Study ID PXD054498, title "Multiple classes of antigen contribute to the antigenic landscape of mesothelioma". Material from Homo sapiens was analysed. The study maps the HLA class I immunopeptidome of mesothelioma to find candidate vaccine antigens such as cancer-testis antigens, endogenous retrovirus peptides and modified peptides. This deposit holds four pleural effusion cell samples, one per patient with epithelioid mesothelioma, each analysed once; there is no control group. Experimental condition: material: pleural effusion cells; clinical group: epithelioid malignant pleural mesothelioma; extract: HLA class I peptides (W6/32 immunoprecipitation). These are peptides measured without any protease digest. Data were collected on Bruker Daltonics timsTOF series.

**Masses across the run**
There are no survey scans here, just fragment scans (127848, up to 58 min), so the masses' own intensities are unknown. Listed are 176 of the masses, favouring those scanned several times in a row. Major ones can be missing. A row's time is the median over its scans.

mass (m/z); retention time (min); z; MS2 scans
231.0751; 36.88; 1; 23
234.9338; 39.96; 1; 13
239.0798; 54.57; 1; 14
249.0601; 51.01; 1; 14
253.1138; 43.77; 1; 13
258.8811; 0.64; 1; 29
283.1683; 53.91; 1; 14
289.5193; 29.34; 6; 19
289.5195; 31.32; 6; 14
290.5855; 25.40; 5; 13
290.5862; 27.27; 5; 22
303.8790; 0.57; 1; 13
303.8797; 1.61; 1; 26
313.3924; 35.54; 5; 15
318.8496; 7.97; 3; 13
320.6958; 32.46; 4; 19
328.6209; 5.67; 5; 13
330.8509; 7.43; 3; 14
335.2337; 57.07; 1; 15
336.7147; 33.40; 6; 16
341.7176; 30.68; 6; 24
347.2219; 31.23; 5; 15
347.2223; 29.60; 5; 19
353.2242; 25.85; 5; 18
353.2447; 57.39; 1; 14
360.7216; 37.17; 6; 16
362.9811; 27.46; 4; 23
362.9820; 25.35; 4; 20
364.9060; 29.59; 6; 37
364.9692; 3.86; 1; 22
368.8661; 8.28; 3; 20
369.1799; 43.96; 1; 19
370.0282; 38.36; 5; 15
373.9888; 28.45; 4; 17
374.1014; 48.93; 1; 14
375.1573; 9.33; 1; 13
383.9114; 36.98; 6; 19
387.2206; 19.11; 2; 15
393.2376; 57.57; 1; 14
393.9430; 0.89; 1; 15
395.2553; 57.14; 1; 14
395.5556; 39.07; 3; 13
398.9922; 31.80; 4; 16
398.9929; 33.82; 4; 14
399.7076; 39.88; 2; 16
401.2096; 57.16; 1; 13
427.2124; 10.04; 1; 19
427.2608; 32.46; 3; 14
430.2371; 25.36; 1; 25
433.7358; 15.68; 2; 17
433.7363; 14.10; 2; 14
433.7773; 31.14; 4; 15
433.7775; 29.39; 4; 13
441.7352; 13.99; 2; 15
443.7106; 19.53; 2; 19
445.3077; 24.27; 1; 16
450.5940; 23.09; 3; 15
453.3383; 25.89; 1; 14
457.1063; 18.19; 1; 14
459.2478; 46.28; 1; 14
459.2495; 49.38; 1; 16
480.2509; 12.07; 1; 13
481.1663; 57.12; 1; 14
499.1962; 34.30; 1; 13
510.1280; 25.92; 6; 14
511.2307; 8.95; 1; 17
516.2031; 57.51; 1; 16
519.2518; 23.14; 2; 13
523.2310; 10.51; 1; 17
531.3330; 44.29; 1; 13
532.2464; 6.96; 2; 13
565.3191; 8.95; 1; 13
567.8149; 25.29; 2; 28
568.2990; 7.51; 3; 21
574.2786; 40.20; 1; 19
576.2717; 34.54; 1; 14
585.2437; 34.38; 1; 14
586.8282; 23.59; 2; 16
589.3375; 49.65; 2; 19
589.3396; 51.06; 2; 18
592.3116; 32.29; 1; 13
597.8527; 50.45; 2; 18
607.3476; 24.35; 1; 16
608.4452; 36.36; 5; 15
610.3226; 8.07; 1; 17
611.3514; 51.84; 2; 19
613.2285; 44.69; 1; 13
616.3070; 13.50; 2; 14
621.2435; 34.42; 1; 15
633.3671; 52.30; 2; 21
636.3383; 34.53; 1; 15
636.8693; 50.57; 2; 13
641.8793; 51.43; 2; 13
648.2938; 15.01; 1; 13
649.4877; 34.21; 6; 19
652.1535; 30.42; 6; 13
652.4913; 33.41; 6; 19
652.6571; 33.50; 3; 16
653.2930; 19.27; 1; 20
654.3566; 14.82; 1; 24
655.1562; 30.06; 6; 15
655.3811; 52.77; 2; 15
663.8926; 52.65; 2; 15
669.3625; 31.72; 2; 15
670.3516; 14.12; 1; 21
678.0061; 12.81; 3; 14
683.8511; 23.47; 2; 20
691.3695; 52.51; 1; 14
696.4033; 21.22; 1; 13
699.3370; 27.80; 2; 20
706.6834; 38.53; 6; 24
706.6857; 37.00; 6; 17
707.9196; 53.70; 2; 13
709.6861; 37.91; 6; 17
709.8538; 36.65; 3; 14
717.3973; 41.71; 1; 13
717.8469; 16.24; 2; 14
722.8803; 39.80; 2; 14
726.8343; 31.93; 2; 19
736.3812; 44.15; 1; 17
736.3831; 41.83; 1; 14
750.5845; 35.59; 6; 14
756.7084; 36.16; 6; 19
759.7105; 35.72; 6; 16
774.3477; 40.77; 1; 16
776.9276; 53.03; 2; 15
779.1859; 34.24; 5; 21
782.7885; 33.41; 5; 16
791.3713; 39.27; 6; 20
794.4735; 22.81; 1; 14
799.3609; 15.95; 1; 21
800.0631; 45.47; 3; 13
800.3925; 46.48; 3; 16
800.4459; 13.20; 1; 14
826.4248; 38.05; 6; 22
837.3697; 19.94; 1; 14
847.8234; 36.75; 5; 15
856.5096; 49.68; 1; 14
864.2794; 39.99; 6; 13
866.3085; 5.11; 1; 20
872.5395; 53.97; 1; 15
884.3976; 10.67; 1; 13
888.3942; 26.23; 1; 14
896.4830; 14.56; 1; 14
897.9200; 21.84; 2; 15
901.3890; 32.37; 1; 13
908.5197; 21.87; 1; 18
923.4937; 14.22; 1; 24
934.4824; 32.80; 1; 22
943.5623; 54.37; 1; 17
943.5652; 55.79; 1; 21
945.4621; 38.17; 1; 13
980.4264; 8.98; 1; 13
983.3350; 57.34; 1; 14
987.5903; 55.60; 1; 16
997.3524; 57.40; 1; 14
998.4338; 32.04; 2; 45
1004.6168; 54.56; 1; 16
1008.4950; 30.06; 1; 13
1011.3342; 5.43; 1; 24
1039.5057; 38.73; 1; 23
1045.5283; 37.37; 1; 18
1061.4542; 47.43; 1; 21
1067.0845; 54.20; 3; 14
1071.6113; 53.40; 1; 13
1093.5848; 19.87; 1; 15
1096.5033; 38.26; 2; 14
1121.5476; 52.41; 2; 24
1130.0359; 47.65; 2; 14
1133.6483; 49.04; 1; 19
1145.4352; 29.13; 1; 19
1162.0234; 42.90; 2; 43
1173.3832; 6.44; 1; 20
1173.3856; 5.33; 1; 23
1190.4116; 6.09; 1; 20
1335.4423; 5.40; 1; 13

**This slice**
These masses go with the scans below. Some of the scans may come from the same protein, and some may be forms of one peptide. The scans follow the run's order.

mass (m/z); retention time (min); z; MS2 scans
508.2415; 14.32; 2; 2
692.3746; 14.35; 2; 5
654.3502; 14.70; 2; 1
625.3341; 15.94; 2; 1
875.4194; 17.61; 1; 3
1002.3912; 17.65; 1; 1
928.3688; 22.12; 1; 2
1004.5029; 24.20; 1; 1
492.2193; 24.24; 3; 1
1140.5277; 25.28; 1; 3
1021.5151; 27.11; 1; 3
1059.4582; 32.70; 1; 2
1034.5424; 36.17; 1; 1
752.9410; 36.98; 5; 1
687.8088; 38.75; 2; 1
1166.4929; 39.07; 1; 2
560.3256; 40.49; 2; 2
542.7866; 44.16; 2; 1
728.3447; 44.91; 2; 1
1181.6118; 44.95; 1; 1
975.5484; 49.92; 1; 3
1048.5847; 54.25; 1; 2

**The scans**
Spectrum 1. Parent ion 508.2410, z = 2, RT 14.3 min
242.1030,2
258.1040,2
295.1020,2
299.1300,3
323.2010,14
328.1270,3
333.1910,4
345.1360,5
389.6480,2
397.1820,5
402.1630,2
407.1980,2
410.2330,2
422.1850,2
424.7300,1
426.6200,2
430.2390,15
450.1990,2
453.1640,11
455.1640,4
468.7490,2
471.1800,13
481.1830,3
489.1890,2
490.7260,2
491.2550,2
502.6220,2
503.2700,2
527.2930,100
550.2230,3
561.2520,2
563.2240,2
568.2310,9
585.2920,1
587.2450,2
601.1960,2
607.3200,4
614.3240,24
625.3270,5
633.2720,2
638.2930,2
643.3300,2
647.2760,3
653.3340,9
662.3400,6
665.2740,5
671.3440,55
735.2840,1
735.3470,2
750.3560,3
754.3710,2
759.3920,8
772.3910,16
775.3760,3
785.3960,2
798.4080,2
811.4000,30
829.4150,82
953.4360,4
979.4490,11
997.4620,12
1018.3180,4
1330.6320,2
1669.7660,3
Ranking:
  GEGTGSPPKW | 99%
Ion assignments: y2 +KW 333.1910; y3 +P 430.2390; y4 +P 527.2930; y5 +S 614.3240; y6 +G 671.3440; y7 +T 772.3910; y8 +G 829.4150; b4 345.1360; b5 +G 402.1630; b6 +S 489.1890; b9 +PPK 811.4000; y6-H2O 653.3340; y7-H2O 754.3710; b6-H2O 471.1800; b7-H2O 568.2310; b8-H2O 665.2740; int. PPK 323.2010; int. SPPK 410.2330

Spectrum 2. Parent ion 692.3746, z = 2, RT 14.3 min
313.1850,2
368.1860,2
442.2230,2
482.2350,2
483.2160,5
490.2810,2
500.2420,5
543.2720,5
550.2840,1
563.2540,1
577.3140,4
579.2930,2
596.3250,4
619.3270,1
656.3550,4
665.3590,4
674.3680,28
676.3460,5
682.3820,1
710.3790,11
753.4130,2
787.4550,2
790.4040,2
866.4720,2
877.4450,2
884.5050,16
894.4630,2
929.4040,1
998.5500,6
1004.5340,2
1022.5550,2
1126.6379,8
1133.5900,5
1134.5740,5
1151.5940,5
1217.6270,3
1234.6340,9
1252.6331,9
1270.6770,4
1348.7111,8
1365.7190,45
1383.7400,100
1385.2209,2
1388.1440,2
Ranking:
  QEKNPLPSKETI | 99%
Ion assignments: y4 490.2810; y5 +S 577.3140; y6 +P 674.3680; y7 +L 787.4550; y8 +P 884.5050; y9 +N 998.5500; y10 +K 1126.6379; b4 500.2420; b6 +PL 710.3790; b8 +PS 894.4630; b9 +K 1022.5550; b10 +E 1151.5940; b11 +T 1252.6331; y6-H2O 656.3550; b3-H2O 368.1860; b4-H2O 482.2350; b4-NH3 483.2160; b5-H2O 579.2930; b7-NH3 790.4040; b8-NH3 877.4450; b9-H2O 1004.5340; b10-H2O 1133.5900; b10-NH3 1134.5740; b11-H2O 1234.6340; a6 682.3820; a8 866.4720; precursor 1383.7400; int. PSK 313.1850; int. PSKE 442.2230; int. PSKET 543.2720

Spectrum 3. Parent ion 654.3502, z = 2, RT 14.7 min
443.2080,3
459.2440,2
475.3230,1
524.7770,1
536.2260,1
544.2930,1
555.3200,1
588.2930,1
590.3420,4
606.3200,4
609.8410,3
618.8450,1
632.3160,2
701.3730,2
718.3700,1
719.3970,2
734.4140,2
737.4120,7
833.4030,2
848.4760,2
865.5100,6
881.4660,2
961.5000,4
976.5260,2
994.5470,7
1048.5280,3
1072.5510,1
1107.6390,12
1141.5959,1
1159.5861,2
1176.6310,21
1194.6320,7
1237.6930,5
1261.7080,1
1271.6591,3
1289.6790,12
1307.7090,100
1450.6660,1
Ranking:
  AEIEKFDKSKL | 90%
Ion assignments: y4 475.3230; y5 +D 590.3420; y6 +F 737.4120; y7 +K 865.5100; y8 +E 994.5470; y9 +I 1107.6390; y10²⁺ +E 618.8450; b4 443.2080; b6 +KF 718.3700; b7 +D 833.4030; b8 +K 961.5000; b9 +S 1048.5280; b9²⁺ 524.7770; b10 +K 1176.6310; y6-H2O 719.3970; y7-NH3 848.4760; y8-H2O 976.5260; y10-H2O²⁺ 609.8410; b10-NH3 1159.5861; precursor 1307.7090

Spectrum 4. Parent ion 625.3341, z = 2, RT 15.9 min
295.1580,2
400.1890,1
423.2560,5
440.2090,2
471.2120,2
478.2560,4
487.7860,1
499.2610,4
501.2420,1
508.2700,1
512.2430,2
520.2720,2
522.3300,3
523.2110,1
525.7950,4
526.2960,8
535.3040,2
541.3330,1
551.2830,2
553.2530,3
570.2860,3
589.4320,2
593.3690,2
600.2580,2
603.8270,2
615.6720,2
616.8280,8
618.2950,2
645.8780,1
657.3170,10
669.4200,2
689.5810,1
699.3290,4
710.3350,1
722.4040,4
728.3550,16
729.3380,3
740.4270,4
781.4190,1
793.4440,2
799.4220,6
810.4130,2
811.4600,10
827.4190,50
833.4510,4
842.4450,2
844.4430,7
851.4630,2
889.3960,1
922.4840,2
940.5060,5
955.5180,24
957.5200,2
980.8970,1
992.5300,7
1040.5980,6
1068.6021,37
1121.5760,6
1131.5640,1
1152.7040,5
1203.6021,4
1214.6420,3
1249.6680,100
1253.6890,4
Ranking:
  KEAAQEAVKLY | 99%
Ion assignments: y2 +LY 295.1580; y3 +K 423.2560; y4 +V 522.3300; y5 +A 593.3690; y6 +E 722.4040; y9 +AAQ 992.5300; y10 +E 1121.5760; b6 657.3170; b7 +A 728.3550; b8 +V 827.4190; b9 +K 955.5180; b9²⁺ 478.2560; b10 +L 1068.6021; y7-NH3 833.4510; b7-H2O 710.3350; b10-H2O²⁺ 525.7950; b10-NH3²⁺ 526.2960; a8 799.4220; a10 1040.5980; precursor-NH3²⁺ 616.8280; precursor 1249.6680

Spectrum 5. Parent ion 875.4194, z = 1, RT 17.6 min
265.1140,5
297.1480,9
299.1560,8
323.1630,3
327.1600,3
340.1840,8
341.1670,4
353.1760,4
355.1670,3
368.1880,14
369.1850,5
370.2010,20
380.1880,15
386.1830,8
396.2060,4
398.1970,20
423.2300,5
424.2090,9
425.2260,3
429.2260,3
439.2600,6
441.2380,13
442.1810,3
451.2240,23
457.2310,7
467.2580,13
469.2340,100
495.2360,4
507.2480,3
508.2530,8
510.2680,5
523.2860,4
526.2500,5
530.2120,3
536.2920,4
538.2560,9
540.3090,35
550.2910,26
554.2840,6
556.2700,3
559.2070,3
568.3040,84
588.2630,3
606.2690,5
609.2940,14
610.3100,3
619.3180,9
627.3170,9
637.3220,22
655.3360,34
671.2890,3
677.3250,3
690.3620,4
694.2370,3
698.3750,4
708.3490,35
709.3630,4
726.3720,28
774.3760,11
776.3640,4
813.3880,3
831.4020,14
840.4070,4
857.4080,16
Ranking:
  TPAGAAVSAM | 99%
Ion assignments: y8 677.3250; y9 +P 774.3760; b4 327.1600; b5 +A 398.1970; b6 +A 469.2340; b7 +V 568.3040; b8 +S 655.3360; b9 +A 726.3720; y7-H2O 588.2630; b5-H2O 380.1880; b6-H2O 451.2240; b7-H2O 550.2910; b8-H2O 637.3220; b9-H2O 708.3490; a5 370.2010; a6 441.2380; a7 540.3090; a9 698.3750; precursor-H2O 857.4080; int. PAGA 297.1480; int. PAGAA 368.1880; int. PAGAAV 467.2580; int. PAGAA iso1 369.1850; b9-H2O iso1 709.3630

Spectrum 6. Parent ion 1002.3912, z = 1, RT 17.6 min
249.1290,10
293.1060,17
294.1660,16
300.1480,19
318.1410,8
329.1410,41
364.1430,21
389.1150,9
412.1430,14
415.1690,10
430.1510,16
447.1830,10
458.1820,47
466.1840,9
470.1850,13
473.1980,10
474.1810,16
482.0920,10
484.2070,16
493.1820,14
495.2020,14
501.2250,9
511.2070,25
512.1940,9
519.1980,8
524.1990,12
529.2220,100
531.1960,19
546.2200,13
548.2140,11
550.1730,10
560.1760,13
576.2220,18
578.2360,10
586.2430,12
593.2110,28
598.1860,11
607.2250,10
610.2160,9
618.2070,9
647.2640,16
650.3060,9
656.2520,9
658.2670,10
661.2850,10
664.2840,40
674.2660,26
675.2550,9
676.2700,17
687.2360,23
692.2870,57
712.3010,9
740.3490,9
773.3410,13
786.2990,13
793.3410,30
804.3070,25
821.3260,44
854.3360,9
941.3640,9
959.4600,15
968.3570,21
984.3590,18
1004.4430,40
Ranking:
  NDVEAYEY | 99%
Ion assignments: y3 +YEY 474.1810; y5 +EA 674.2660; y6 +V 773.3410; b3 +NDV 329.1410; b4 +E 458.1820; b5 +A 529.2220; b6 +Y 692.2870; b7 +E 821.3260; y2-H2O 293.1060; y5-H2O 656.2520; b5-H2O 511.2070; b5-NH3 512.1940; b6-NH3 675.2550; b7-NH3 804.3070; a5 501.2250; a6 664.2840; a7 793.3410; precursor-H2O 984.3590; int. VEA 300.1480; int. EAY 364.1430; int. EAYE 493.1820

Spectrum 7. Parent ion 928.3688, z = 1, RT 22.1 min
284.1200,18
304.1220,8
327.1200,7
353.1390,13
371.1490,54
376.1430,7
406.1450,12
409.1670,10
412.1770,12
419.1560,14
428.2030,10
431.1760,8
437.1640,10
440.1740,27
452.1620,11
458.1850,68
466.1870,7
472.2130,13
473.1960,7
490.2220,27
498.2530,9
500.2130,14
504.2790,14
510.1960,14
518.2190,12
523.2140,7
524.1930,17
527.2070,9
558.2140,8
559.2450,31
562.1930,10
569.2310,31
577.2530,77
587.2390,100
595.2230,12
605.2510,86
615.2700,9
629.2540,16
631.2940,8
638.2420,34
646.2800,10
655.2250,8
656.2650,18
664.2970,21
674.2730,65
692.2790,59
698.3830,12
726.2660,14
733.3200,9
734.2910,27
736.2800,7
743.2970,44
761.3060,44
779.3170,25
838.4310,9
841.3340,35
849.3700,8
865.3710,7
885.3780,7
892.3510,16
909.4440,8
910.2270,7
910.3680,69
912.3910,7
Ranking:
  SPADSFSSM | 99%
Ion assignments: y5 558.2140; y8 +PAD 841.3340; b4 371.1490; b5 +S 458.1850; b6 +F 605.2510; b7 +S 692.2790; b8 +S 779.3170; y6-H2O 655.2250; y7-H2O 726.2660; b4-H2O 353.1390; b5-H2O 440.1740; b6-H2O 587.2390; b7-H2O 674.2730; b8-H2O 761.3060; a6 577.2530; a7 664.2970; precursor-H2O 910.3680; int. PAD 284.1200; int. SFSS 409.1670; int. DSFS 437.1640; int. PADSF 518.2190

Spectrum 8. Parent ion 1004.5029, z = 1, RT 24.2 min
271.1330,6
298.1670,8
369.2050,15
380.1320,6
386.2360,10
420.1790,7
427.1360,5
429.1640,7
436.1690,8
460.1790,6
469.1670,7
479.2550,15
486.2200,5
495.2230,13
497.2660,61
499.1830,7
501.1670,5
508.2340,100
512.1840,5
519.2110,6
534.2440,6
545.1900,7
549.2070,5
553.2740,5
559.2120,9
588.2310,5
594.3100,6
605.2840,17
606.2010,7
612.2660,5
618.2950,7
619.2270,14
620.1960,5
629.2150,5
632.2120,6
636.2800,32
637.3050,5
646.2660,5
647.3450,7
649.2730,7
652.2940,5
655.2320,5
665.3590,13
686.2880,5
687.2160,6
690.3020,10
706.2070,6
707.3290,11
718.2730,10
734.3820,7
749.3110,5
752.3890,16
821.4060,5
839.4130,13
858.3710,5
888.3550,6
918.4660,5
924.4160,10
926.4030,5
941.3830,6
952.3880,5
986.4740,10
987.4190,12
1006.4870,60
Ranking:
  SPIAQPASSF | 99%
Ion assignments: y5 508.2340; y6 +Q 636.2800; y7 +A 707.3290; b3 +SPI 298.1670; b4 +A 369.2050; b5 +Q 497.2660; b6 +P 594.3100; b7 +A 665.3590; b8 +S 752.3890; b9 +S 839.4130; y6-H2O 618.2950; y7-NH3 690.3020; b5-H2O 479.2550; b7-H2O 647.3450; b8-H2O 734.3820; b9-H2O 821.4060; precursor-H2O 986.4740

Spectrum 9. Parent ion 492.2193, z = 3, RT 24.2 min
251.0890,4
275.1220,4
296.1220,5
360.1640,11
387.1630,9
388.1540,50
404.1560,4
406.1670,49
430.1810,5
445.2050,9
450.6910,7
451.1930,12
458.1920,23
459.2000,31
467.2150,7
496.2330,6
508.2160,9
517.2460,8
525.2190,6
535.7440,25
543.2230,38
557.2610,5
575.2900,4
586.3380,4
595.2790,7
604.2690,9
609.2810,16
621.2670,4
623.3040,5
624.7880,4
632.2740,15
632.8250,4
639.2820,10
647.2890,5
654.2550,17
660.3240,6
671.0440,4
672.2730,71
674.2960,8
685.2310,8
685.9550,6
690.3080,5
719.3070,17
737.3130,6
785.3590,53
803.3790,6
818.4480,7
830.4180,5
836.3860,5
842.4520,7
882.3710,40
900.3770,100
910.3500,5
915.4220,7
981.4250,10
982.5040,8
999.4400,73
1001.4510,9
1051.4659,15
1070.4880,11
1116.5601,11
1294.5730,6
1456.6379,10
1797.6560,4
Ranking:
  QEFAVDLEHHSY | 99%
Ion assignments: y3 +HSY 406.1670; y4 +H 543.2230; y5 +E 672.2730; y6 +L 785.3590; y7 +D 900.3770; y7²⁺ 450.6910; y8 +V 999.4400; y9 +A 1070.4880; y9²⁺ 535.7440; y10²⁺ +F 609.2810; b5 575.2900; b6 +D 690.3080; b7 +L 803.3790; b11²⁺ 647.2890; y4-H2O 525.2190; y5-H2O 654.2550; y7-H2O 882.3710; y8-H2O 981.4250; b3-H2O 387.1630; b3-NH3 388.1540; b4-H2O 458.1920; b4-NH3 459.2000; b5-H2O 557.2610; b8-NH3 915.4220; b9-H2O 1051.4659; b10-NH3²⁺ 595.2790; int. HH 275.1220; int. LEHH 517.2460

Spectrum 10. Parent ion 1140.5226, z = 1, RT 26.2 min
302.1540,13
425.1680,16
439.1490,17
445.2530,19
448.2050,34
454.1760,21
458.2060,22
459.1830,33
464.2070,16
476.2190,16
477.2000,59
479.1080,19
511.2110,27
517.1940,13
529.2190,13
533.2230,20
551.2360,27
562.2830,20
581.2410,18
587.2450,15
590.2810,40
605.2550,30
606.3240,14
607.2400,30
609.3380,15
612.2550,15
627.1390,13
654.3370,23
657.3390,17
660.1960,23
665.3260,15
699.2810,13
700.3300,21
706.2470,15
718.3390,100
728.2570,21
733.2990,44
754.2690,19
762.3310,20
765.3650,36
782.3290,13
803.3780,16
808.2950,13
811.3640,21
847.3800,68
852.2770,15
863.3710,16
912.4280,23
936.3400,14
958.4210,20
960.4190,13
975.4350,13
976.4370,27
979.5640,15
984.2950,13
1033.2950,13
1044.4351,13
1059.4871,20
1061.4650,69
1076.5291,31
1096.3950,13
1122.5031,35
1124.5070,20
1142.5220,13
Ranking:
  LESM(+15.99)IQEQF | 99%
Ion assignments: y4 551.2360; y6 +M(+15.99)I 811.3640; b4 477.2000; b5 +I 590.2810; b6 +Q 718.3390; b7 +E 847.3800; b8 +Q 975.4350; y4-H2O 533.2230; b4-H2O 459.1830; b6-CH4SO 654.3370; b6-H2O 700.3300; b8-NH3 958.4210; a5 562.2830; precursor-CH4SO 1076.5291; precursor-H2O 1122.5031; int. SM(+15.99)IQ 476.2190

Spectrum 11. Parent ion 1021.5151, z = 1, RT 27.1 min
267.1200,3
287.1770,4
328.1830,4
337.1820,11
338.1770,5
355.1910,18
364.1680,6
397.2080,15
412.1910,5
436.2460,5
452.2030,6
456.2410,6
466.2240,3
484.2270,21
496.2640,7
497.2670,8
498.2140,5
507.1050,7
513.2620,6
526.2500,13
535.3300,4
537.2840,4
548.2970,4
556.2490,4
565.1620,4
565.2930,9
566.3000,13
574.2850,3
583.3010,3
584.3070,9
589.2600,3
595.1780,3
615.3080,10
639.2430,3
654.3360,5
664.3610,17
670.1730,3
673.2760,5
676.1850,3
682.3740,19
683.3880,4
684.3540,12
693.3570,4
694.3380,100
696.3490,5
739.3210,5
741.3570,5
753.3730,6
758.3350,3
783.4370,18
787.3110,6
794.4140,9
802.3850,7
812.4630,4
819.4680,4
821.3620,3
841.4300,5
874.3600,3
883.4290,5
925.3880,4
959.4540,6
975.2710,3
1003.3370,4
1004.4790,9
Ranking:
  VEVPASVTGY | 99%
Ion assignments: y5 526.2500; y7 +PA 694.3380; b3 +VEV 328.1830; b5 +PA 496.2640; b6 +S 583.3010; b7 +V 682.3740; b8 +T 783.4370; b6-H2O 565.2930; b7-H2O 664.3610; precursor-NH3 1004.4790; int. VPAS 355.1910; int. EVPA 397.2080; int. PASVT 456.2410; int. PASVTG 513.2620; b7 iso1 683.3880

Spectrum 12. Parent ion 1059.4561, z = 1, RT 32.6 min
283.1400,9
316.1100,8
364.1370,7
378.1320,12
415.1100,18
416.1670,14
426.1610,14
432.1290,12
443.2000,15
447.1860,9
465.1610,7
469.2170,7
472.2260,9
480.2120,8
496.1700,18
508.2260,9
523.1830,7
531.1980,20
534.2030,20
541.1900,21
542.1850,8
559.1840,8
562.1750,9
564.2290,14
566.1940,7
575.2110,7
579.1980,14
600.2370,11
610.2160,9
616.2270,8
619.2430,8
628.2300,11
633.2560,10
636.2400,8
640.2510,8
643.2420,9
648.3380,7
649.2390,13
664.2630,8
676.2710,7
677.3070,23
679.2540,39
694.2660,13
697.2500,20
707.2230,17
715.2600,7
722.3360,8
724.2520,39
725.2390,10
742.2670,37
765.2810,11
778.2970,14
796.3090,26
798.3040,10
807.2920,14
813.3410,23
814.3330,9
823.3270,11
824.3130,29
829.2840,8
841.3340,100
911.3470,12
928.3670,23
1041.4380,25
Ranking:
  YFDDSNVSL | 99%
Ion assignments: b3 +YFD 426.1610; b4 +D 541.1900; b5 +S 628.2300; b6 +N 742.2670; b7 +V 841.3340; b8 +S 928.3670; b4-H2O 523.1830; b5-H2O 610.2160; b6-H2O 724.2520; b6-NH3 725.2390; b7-H2O 823.3270; b7-NH3 824.3130; b8-NH3 911.3470; a2 283.1400; a5 600.2370; a7 813.3410; precursor-H2O 1041.4380; int. FDD 378.1320; int. DDSN 432.1290; int. FDDS 465.1610; b4 iso1 542.1850; a7 iso1 814.3330

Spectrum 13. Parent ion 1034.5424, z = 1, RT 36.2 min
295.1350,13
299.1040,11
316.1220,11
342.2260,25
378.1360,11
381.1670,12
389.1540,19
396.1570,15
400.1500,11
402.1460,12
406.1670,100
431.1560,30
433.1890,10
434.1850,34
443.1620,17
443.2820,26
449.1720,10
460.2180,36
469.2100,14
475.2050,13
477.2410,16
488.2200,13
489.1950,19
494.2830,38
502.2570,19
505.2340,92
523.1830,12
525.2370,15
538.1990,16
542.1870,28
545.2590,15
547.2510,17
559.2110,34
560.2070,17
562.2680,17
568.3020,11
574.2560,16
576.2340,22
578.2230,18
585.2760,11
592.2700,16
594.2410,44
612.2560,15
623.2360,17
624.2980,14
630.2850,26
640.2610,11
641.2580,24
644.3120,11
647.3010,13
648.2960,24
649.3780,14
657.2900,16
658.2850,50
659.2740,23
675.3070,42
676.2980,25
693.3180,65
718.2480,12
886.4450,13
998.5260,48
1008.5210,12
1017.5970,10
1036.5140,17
Ranking:
  YNQVSTPLL | 99%
Ion assignments: y3 +PLL 342.2260; y4 +T 443.2820; b3 +YNQ 406.1670; b4 +V 505.2340; b5 +S 592.2700; b6 +T 693.3180; b4-NH3 488.2200; b5-H2O 574.2560; b6-H2O 675.3070; b6-NH3 676.2980; a4 477.2410

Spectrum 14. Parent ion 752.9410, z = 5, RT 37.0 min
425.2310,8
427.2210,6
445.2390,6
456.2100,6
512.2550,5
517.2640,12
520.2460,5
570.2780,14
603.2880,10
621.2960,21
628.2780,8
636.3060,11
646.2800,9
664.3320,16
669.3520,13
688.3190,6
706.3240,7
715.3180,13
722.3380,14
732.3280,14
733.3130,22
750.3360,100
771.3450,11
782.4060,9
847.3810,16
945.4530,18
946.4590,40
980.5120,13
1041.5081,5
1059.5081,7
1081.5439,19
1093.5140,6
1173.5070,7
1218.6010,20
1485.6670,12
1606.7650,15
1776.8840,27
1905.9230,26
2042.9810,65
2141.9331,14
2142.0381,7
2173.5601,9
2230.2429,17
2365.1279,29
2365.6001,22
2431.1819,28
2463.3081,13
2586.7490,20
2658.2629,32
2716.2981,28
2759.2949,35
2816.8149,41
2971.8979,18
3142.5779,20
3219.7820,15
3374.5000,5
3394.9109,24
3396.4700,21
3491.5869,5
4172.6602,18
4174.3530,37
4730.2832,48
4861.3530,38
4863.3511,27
Ranking: no peptide assigned

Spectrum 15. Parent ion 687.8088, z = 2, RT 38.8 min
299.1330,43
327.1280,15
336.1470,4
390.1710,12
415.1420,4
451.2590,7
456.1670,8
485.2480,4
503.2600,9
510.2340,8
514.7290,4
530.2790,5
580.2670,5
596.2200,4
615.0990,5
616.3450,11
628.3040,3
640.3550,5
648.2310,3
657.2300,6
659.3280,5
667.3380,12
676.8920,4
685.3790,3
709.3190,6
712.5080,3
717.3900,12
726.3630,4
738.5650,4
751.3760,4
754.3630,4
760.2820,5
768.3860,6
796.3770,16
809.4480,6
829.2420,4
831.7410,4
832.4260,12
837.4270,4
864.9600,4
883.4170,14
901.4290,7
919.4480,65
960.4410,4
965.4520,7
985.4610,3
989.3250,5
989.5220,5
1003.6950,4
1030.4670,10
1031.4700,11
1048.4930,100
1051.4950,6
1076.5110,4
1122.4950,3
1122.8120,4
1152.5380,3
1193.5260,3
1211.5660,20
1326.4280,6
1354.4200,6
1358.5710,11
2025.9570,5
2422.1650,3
Ranking:
  YYESDTLLHSF | 99%
Ion assignments: y3 +HSF 390.1710; y4 +L 503.2600; y5 +L 616.3450; y6 +T 717.3900; y7 +D 832.4260; y8 +S 919.4480; y9 +E 1048.4930; y10 +Y 1211.5660; b2 +YY 327.1280; b3 +E 456.1670; b8 985.4610; b9 +H 1122.4950; y4-H2O 485.2480; y8-H2O 901.4290; y9-H2O 1030.4670; y10-H2O 1193.5260; a2 299.1330; int. LLHS 451.2590; y9-H2O iso1 1031.4700

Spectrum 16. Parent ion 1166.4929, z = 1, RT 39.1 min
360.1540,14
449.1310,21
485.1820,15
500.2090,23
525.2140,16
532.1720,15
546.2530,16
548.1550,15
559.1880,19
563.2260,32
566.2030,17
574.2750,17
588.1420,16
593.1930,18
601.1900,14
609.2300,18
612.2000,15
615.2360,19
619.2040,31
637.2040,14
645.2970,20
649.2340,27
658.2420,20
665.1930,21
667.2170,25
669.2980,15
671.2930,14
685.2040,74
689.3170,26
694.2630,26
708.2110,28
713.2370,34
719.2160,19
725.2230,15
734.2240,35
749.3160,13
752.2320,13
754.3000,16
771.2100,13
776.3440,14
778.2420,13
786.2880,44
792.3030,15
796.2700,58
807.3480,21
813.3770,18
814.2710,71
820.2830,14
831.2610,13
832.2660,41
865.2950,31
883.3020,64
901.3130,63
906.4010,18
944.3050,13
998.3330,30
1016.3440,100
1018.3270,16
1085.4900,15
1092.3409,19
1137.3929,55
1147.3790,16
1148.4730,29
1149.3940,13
Ranking:
  MEVLTDSEGW | 90%
Ion assignments: y5 593.1930; y6 +T 694.2630; y7 +L 807.3480; y8 +V 906.4010; b3 +MEV 360.1540; b5 +LT 574.2750; b6 +D 689.3170; b7 +S 776.3440; b6-H2O 671.2930; precursor-H2O 1148.4730

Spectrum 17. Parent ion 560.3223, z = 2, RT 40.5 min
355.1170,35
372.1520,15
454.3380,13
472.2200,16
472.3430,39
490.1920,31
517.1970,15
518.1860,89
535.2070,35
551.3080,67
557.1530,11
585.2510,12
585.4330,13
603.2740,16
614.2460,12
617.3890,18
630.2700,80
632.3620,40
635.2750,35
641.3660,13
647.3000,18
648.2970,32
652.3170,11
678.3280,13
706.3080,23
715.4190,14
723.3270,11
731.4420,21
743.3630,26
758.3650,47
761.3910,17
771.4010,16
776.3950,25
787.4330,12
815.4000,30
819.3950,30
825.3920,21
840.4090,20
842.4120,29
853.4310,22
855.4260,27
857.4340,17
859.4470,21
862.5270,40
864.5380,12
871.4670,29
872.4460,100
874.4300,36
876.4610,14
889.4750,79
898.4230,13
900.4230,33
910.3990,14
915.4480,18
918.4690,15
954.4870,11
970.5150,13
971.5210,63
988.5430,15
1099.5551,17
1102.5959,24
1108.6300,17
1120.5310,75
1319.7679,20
Ranking:
  QENYIKIVI | 99%
Ion assignments: y4 472.3430; y5 +I 585.4330; y7 +NY 862.5270; b3 +QEN 372.1520; b4 +Y 535.2070; b5 +I 648.2970; b6 +K 776.3950; b7 +I 889.4750; b8 +V 988.5430; y4-H2O 454.3380; b3-NH3 355.1170; b4-H2O 517.1970; b4-NH3 518.1860; b5-H2O 630.2700; b6-H2O 758.3650; b7-H2O 871.4670; b7-NH3 872.4460; b8-H2O 970.5150; b8-NH3 971.5210; precursor-H2O²⁺ 551.3080

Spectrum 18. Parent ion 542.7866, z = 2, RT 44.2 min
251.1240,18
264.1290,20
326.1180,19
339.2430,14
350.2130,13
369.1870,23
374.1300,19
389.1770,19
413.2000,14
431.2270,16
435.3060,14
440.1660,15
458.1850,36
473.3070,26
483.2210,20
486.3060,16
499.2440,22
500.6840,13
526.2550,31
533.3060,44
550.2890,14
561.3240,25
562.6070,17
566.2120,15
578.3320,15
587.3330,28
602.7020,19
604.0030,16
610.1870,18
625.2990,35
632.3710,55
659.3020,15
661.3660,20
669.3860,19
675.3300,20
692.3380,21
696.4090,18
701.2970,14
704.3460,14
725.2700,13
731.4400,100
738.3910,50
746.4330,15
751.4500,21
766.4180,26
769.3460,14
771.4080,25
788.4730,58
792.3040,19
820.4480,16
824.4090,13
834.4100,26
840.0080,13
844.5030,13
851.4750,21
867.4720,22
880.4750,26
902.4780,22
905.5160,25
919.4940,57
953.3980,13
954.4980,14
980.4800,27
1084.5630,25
Ranking:
  KYLQVVGMF | 90%
Ion assignments: b4 533.3060; b5 +V 632.3710; b6 +V 731.4400; b7 +G 788.4730; b8 +M 919.4940; b8-NH3 902.4780

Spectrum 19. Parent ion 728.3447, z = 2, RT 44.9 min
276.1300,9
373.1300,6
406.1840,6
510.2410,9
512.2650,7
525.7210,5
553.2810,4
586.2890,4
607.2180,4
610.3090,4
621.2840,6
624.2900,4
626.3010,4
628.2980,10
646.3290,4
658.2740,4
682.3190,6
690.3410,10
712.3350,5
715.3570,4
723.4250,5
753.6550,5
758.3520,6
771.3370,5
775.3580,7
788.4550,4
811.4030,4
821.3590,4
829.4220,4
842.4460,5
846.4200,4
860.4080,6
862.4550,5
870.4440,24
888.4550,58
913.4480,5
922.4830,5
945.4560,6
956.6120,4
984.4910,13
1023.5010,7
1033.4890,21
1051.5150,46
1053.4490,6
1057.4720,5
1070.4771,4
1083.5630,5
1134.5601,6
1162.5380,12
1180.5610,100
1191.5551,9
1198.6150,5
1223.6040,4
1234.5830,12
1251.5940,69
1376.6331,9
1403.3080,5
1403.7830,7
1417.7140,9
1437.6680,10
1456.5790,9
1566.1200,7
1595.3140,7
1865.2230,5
Ranking:
  EENVRFIYEAW | 99%
Ion assignments: y2 +AW 276.1300; y7 984.4910; y8 +V 1083.5630; b3 +EEN 373.1300; b5 +VR 628.2980; b6 +F 775.3580; b7 +I 888.4550; b8 +Y 1051.5150; b9 +E 1180.5610; b10 +A 1251.5940; b10²⁺ 626.3010; b6-NH3 758.3520; b7-H2O 870.4440; b8-H2O 1033.4890; b9-H2O 1162.5380; b10-NH3 1234.5830; a10 1223.6040

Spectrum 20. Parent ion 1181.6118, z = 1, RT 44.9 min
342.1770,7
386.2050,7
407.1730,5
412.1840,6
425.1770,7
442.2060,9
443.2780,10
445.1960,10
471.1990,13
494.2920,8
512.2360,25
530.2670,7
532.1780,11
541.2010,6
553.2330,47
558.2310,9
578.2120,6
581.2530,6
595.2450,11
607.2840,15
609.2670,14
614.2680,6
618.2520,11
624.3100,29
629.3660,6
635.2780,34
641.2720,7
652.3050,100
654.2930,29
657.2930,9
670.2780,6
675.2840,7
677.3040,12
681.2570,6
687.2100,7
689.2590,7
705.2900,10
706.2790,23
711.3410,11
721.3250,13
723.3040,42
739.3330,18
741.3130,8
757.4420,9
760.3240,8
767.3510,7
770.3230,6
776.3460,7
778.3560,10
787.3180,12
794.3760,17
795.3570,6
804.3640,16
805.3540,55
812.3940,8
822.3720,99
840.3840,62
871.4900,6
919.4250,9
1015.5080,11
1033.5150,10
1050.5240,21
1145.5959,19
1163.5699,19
Relative to scan 13, the neutral mass is about 147.07 Da heavier. Recurring here: scan 13's y4. Shifted by that mass: scan 13's b3 to 553.2330 (b4 here), b4 to 652.3050 (b5 here), b5 to 739.3330 (b6 here), b6 to 840.3840 (b7 here).
Ranking:
  FYNQVSTPLL | 99%
Ion assignments: y4 443.2780; y6 +VS 629.3660; y7 +Q 757.4420; y8 +N 871.4900; b3 +FYN 425.1770; b4 +Q 553.2330; b5 +V 652.3050; b6 +S 739.3330; b7 +T 840.3840; b9 +PL 1050.5240; b5-NH3 635.2780; b6-H2O 721.3250; b7-H2O 822.3720; b8-H2O 919.4250; b9-NH3 1033.5150; a5 624.3100; a6 711.3410; a7 812.3940; precursor-H2O 1163.5699; int. NQV 342.1770

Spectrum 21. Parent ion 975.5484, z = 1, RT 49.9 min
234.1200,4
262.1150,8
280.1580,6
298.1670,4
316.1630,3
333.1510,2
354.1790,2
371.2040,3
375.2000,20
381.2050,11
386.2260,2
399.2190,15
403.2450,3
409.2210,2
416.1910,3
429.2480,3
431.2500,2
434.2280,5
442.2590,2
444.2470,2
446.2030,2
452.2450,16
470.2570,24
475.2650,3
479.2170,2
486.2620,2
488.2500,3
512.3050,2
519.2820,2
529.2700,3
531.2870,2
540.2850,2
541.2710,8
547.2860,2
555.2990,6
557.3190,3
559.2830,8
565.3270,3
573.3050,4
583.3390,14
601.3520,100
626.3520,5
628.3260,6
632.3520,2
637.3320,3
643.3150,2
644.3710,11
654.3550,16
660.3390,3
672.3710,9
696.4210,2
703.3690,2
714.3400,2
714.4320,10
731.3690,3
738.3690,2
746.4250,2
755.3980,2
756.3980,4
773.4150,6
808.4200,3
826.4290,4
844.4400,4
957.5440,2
Ranking:
  NFIPTVTAI | 99%
Ion assignments: y4 403.2450; y6 +PT 601.3520; y7 +I 714.4320; b2 +NF 262.1150; b3 +I 375.2000; b5 +PT 573.3050; b6 +V 672.3710; b7 +T 773.4150; b8 +A 844.4400; y6-H2O 583.3390; y7-H2O 696.4210; b5-H2O 555.2990; b6-H2O 654.3550; b7-H2O 755.3980; b7-NH3 756.3980; b8-H2O 826.4290; a2 234.1200; a6 644.3710; precursor-H2O 957.5440; int. PTVT 399.2190; int. PTVTA 470.2570

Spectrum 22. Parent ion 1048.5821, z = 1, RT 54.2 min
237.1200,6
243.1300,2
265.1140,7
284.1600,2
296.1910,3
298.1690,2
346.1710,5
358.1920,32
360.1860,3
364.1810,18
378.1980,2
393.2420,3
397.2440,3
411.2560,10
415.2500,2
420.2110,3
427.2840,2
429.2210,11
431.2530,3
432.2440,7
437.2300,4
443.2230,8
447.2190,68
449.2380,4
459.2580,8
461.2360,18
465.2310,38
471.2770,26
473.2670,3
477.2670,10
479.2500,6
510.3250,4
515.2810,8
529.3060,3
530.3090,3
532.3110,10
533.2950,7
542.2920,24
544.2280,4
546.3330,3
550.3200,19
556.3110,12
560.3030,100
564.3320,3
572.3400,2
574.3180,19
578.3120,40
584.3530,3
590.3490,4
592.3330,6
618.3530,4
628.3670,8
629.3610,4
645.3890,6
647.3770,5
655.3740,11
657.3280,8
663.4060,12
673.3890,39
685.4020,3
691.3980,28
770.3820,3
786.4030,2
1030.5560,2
Ranking:
  TYVTILPEL | 99%
Ion assignments: y3 +PEL 358.1920; y4 +L 471.2770; y5 +I 584.3530; y6 +T 685.4020; b2 +TY 265.1140; b3 +V 364.1810; b4 +T 465.2310; b5 +I 578.3120; b6 +L 691.3980; y2-H2O 243.1300; b4-H2O 447.2190; b5-H2O 560.3030; b6-H2O 673.3890; a2 237.1200; a4 437.2300; a5 550.3200; a6 663.4060; precursor-H2O 1030.5560; int. VTIL 427.2840; int. YVTI 477.2670

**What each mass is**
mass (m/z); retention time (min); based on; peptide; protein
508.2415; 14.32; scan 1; GEGTGSPPKW; ADD1
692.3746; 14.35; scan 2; QEKNPLPSKETI; TMSB4X
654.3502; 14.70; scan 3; AEIEKFDKSKL; TMSB4X (or a close relative)
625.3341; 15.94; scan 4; KEAAQEAVKLY; SYNCRIP
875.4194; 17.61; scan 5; TPAGAAVSAM; ADD1
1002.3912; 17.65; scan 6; NDVEAYEY; NUB1
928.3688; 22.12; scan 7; SPADSFSSM; FOS
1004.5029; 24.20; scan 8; SPIAQPASSF; XRN1
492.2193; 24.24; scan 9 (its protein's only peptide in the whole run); QEFAVDLEHHSY; EXOSC10 (rests on one peptide)
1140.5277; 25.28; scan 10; LESM(+15.99)IQEQF; ADD1
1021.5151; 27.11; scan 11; VEVPASVTGY; ADD1
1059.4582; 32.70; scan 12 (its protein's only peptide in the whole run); YFDDSNVSL; USP4 (rests on one peptide)
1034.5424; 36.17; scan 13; YNQVSTPLL; ITIH2
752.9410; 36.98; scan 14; unknown; -
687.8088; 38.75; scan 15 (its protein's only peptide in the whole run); YYESDTLLHSF; NADSYN1 (rests on one peptide)
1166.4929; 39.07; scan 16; MEVLTDSEGW; KCTD10
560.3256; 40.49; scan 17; QENYIKIVI; NUB1
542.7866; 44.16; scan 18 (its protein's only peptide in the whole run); KYLQVVGMF; OXTR (rests on one peptide)
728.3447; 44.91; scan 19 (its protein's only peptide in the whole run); EENVRFIYEAW; MCRIP1 (rests on one peptide)
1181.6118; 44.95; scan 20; FYNQVSTPLL; ITIH2
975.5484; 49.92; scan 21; NFIPTVTAI; FOS
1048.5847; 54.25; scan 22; TYVTILPEL; XRN1

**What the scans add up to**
- Scans 1, 5, 10 and 11: 4 peptides of Alpha-adducin (ADD1, P35611). These scans cover residues 71-79, 242-251, 361-370 and 410-419 of its 737 residues.
- Scans 2 and 3: 2 peptides of Thymosin beta-4 (TMSB4X, P62328). These scans cover residues 8-18 and 24-35 of its 44 residues. 1 of the peptides could also come from a close relative.
- Scans 6 and 17: 2 peptides of NEDD8 ultimate buster 1 (NUB1, Q9Y5A7). These scans cover residues 123-131 and 355-362 of its 615 residues.
- Scans 7 and 21: 2 peptides of Protein c-Fos (FOS, P01100). These scans cover residues 32-40 and 59-67 of its 380 residues.
- Scans 8 and 22: 2 peptides of 5'-3' exoribonuclease 1 (XRN1, Q8IZH2). These scans cover residues 313-321 and 1657-1666 of its 1706 residues.
- Scans 13 and 20: 2 peptides of Inter-alpha-trypsin inhibitor heavy chain H2 (ITIH2, P19823). These scans cover residues 489-498 of its 946 residues.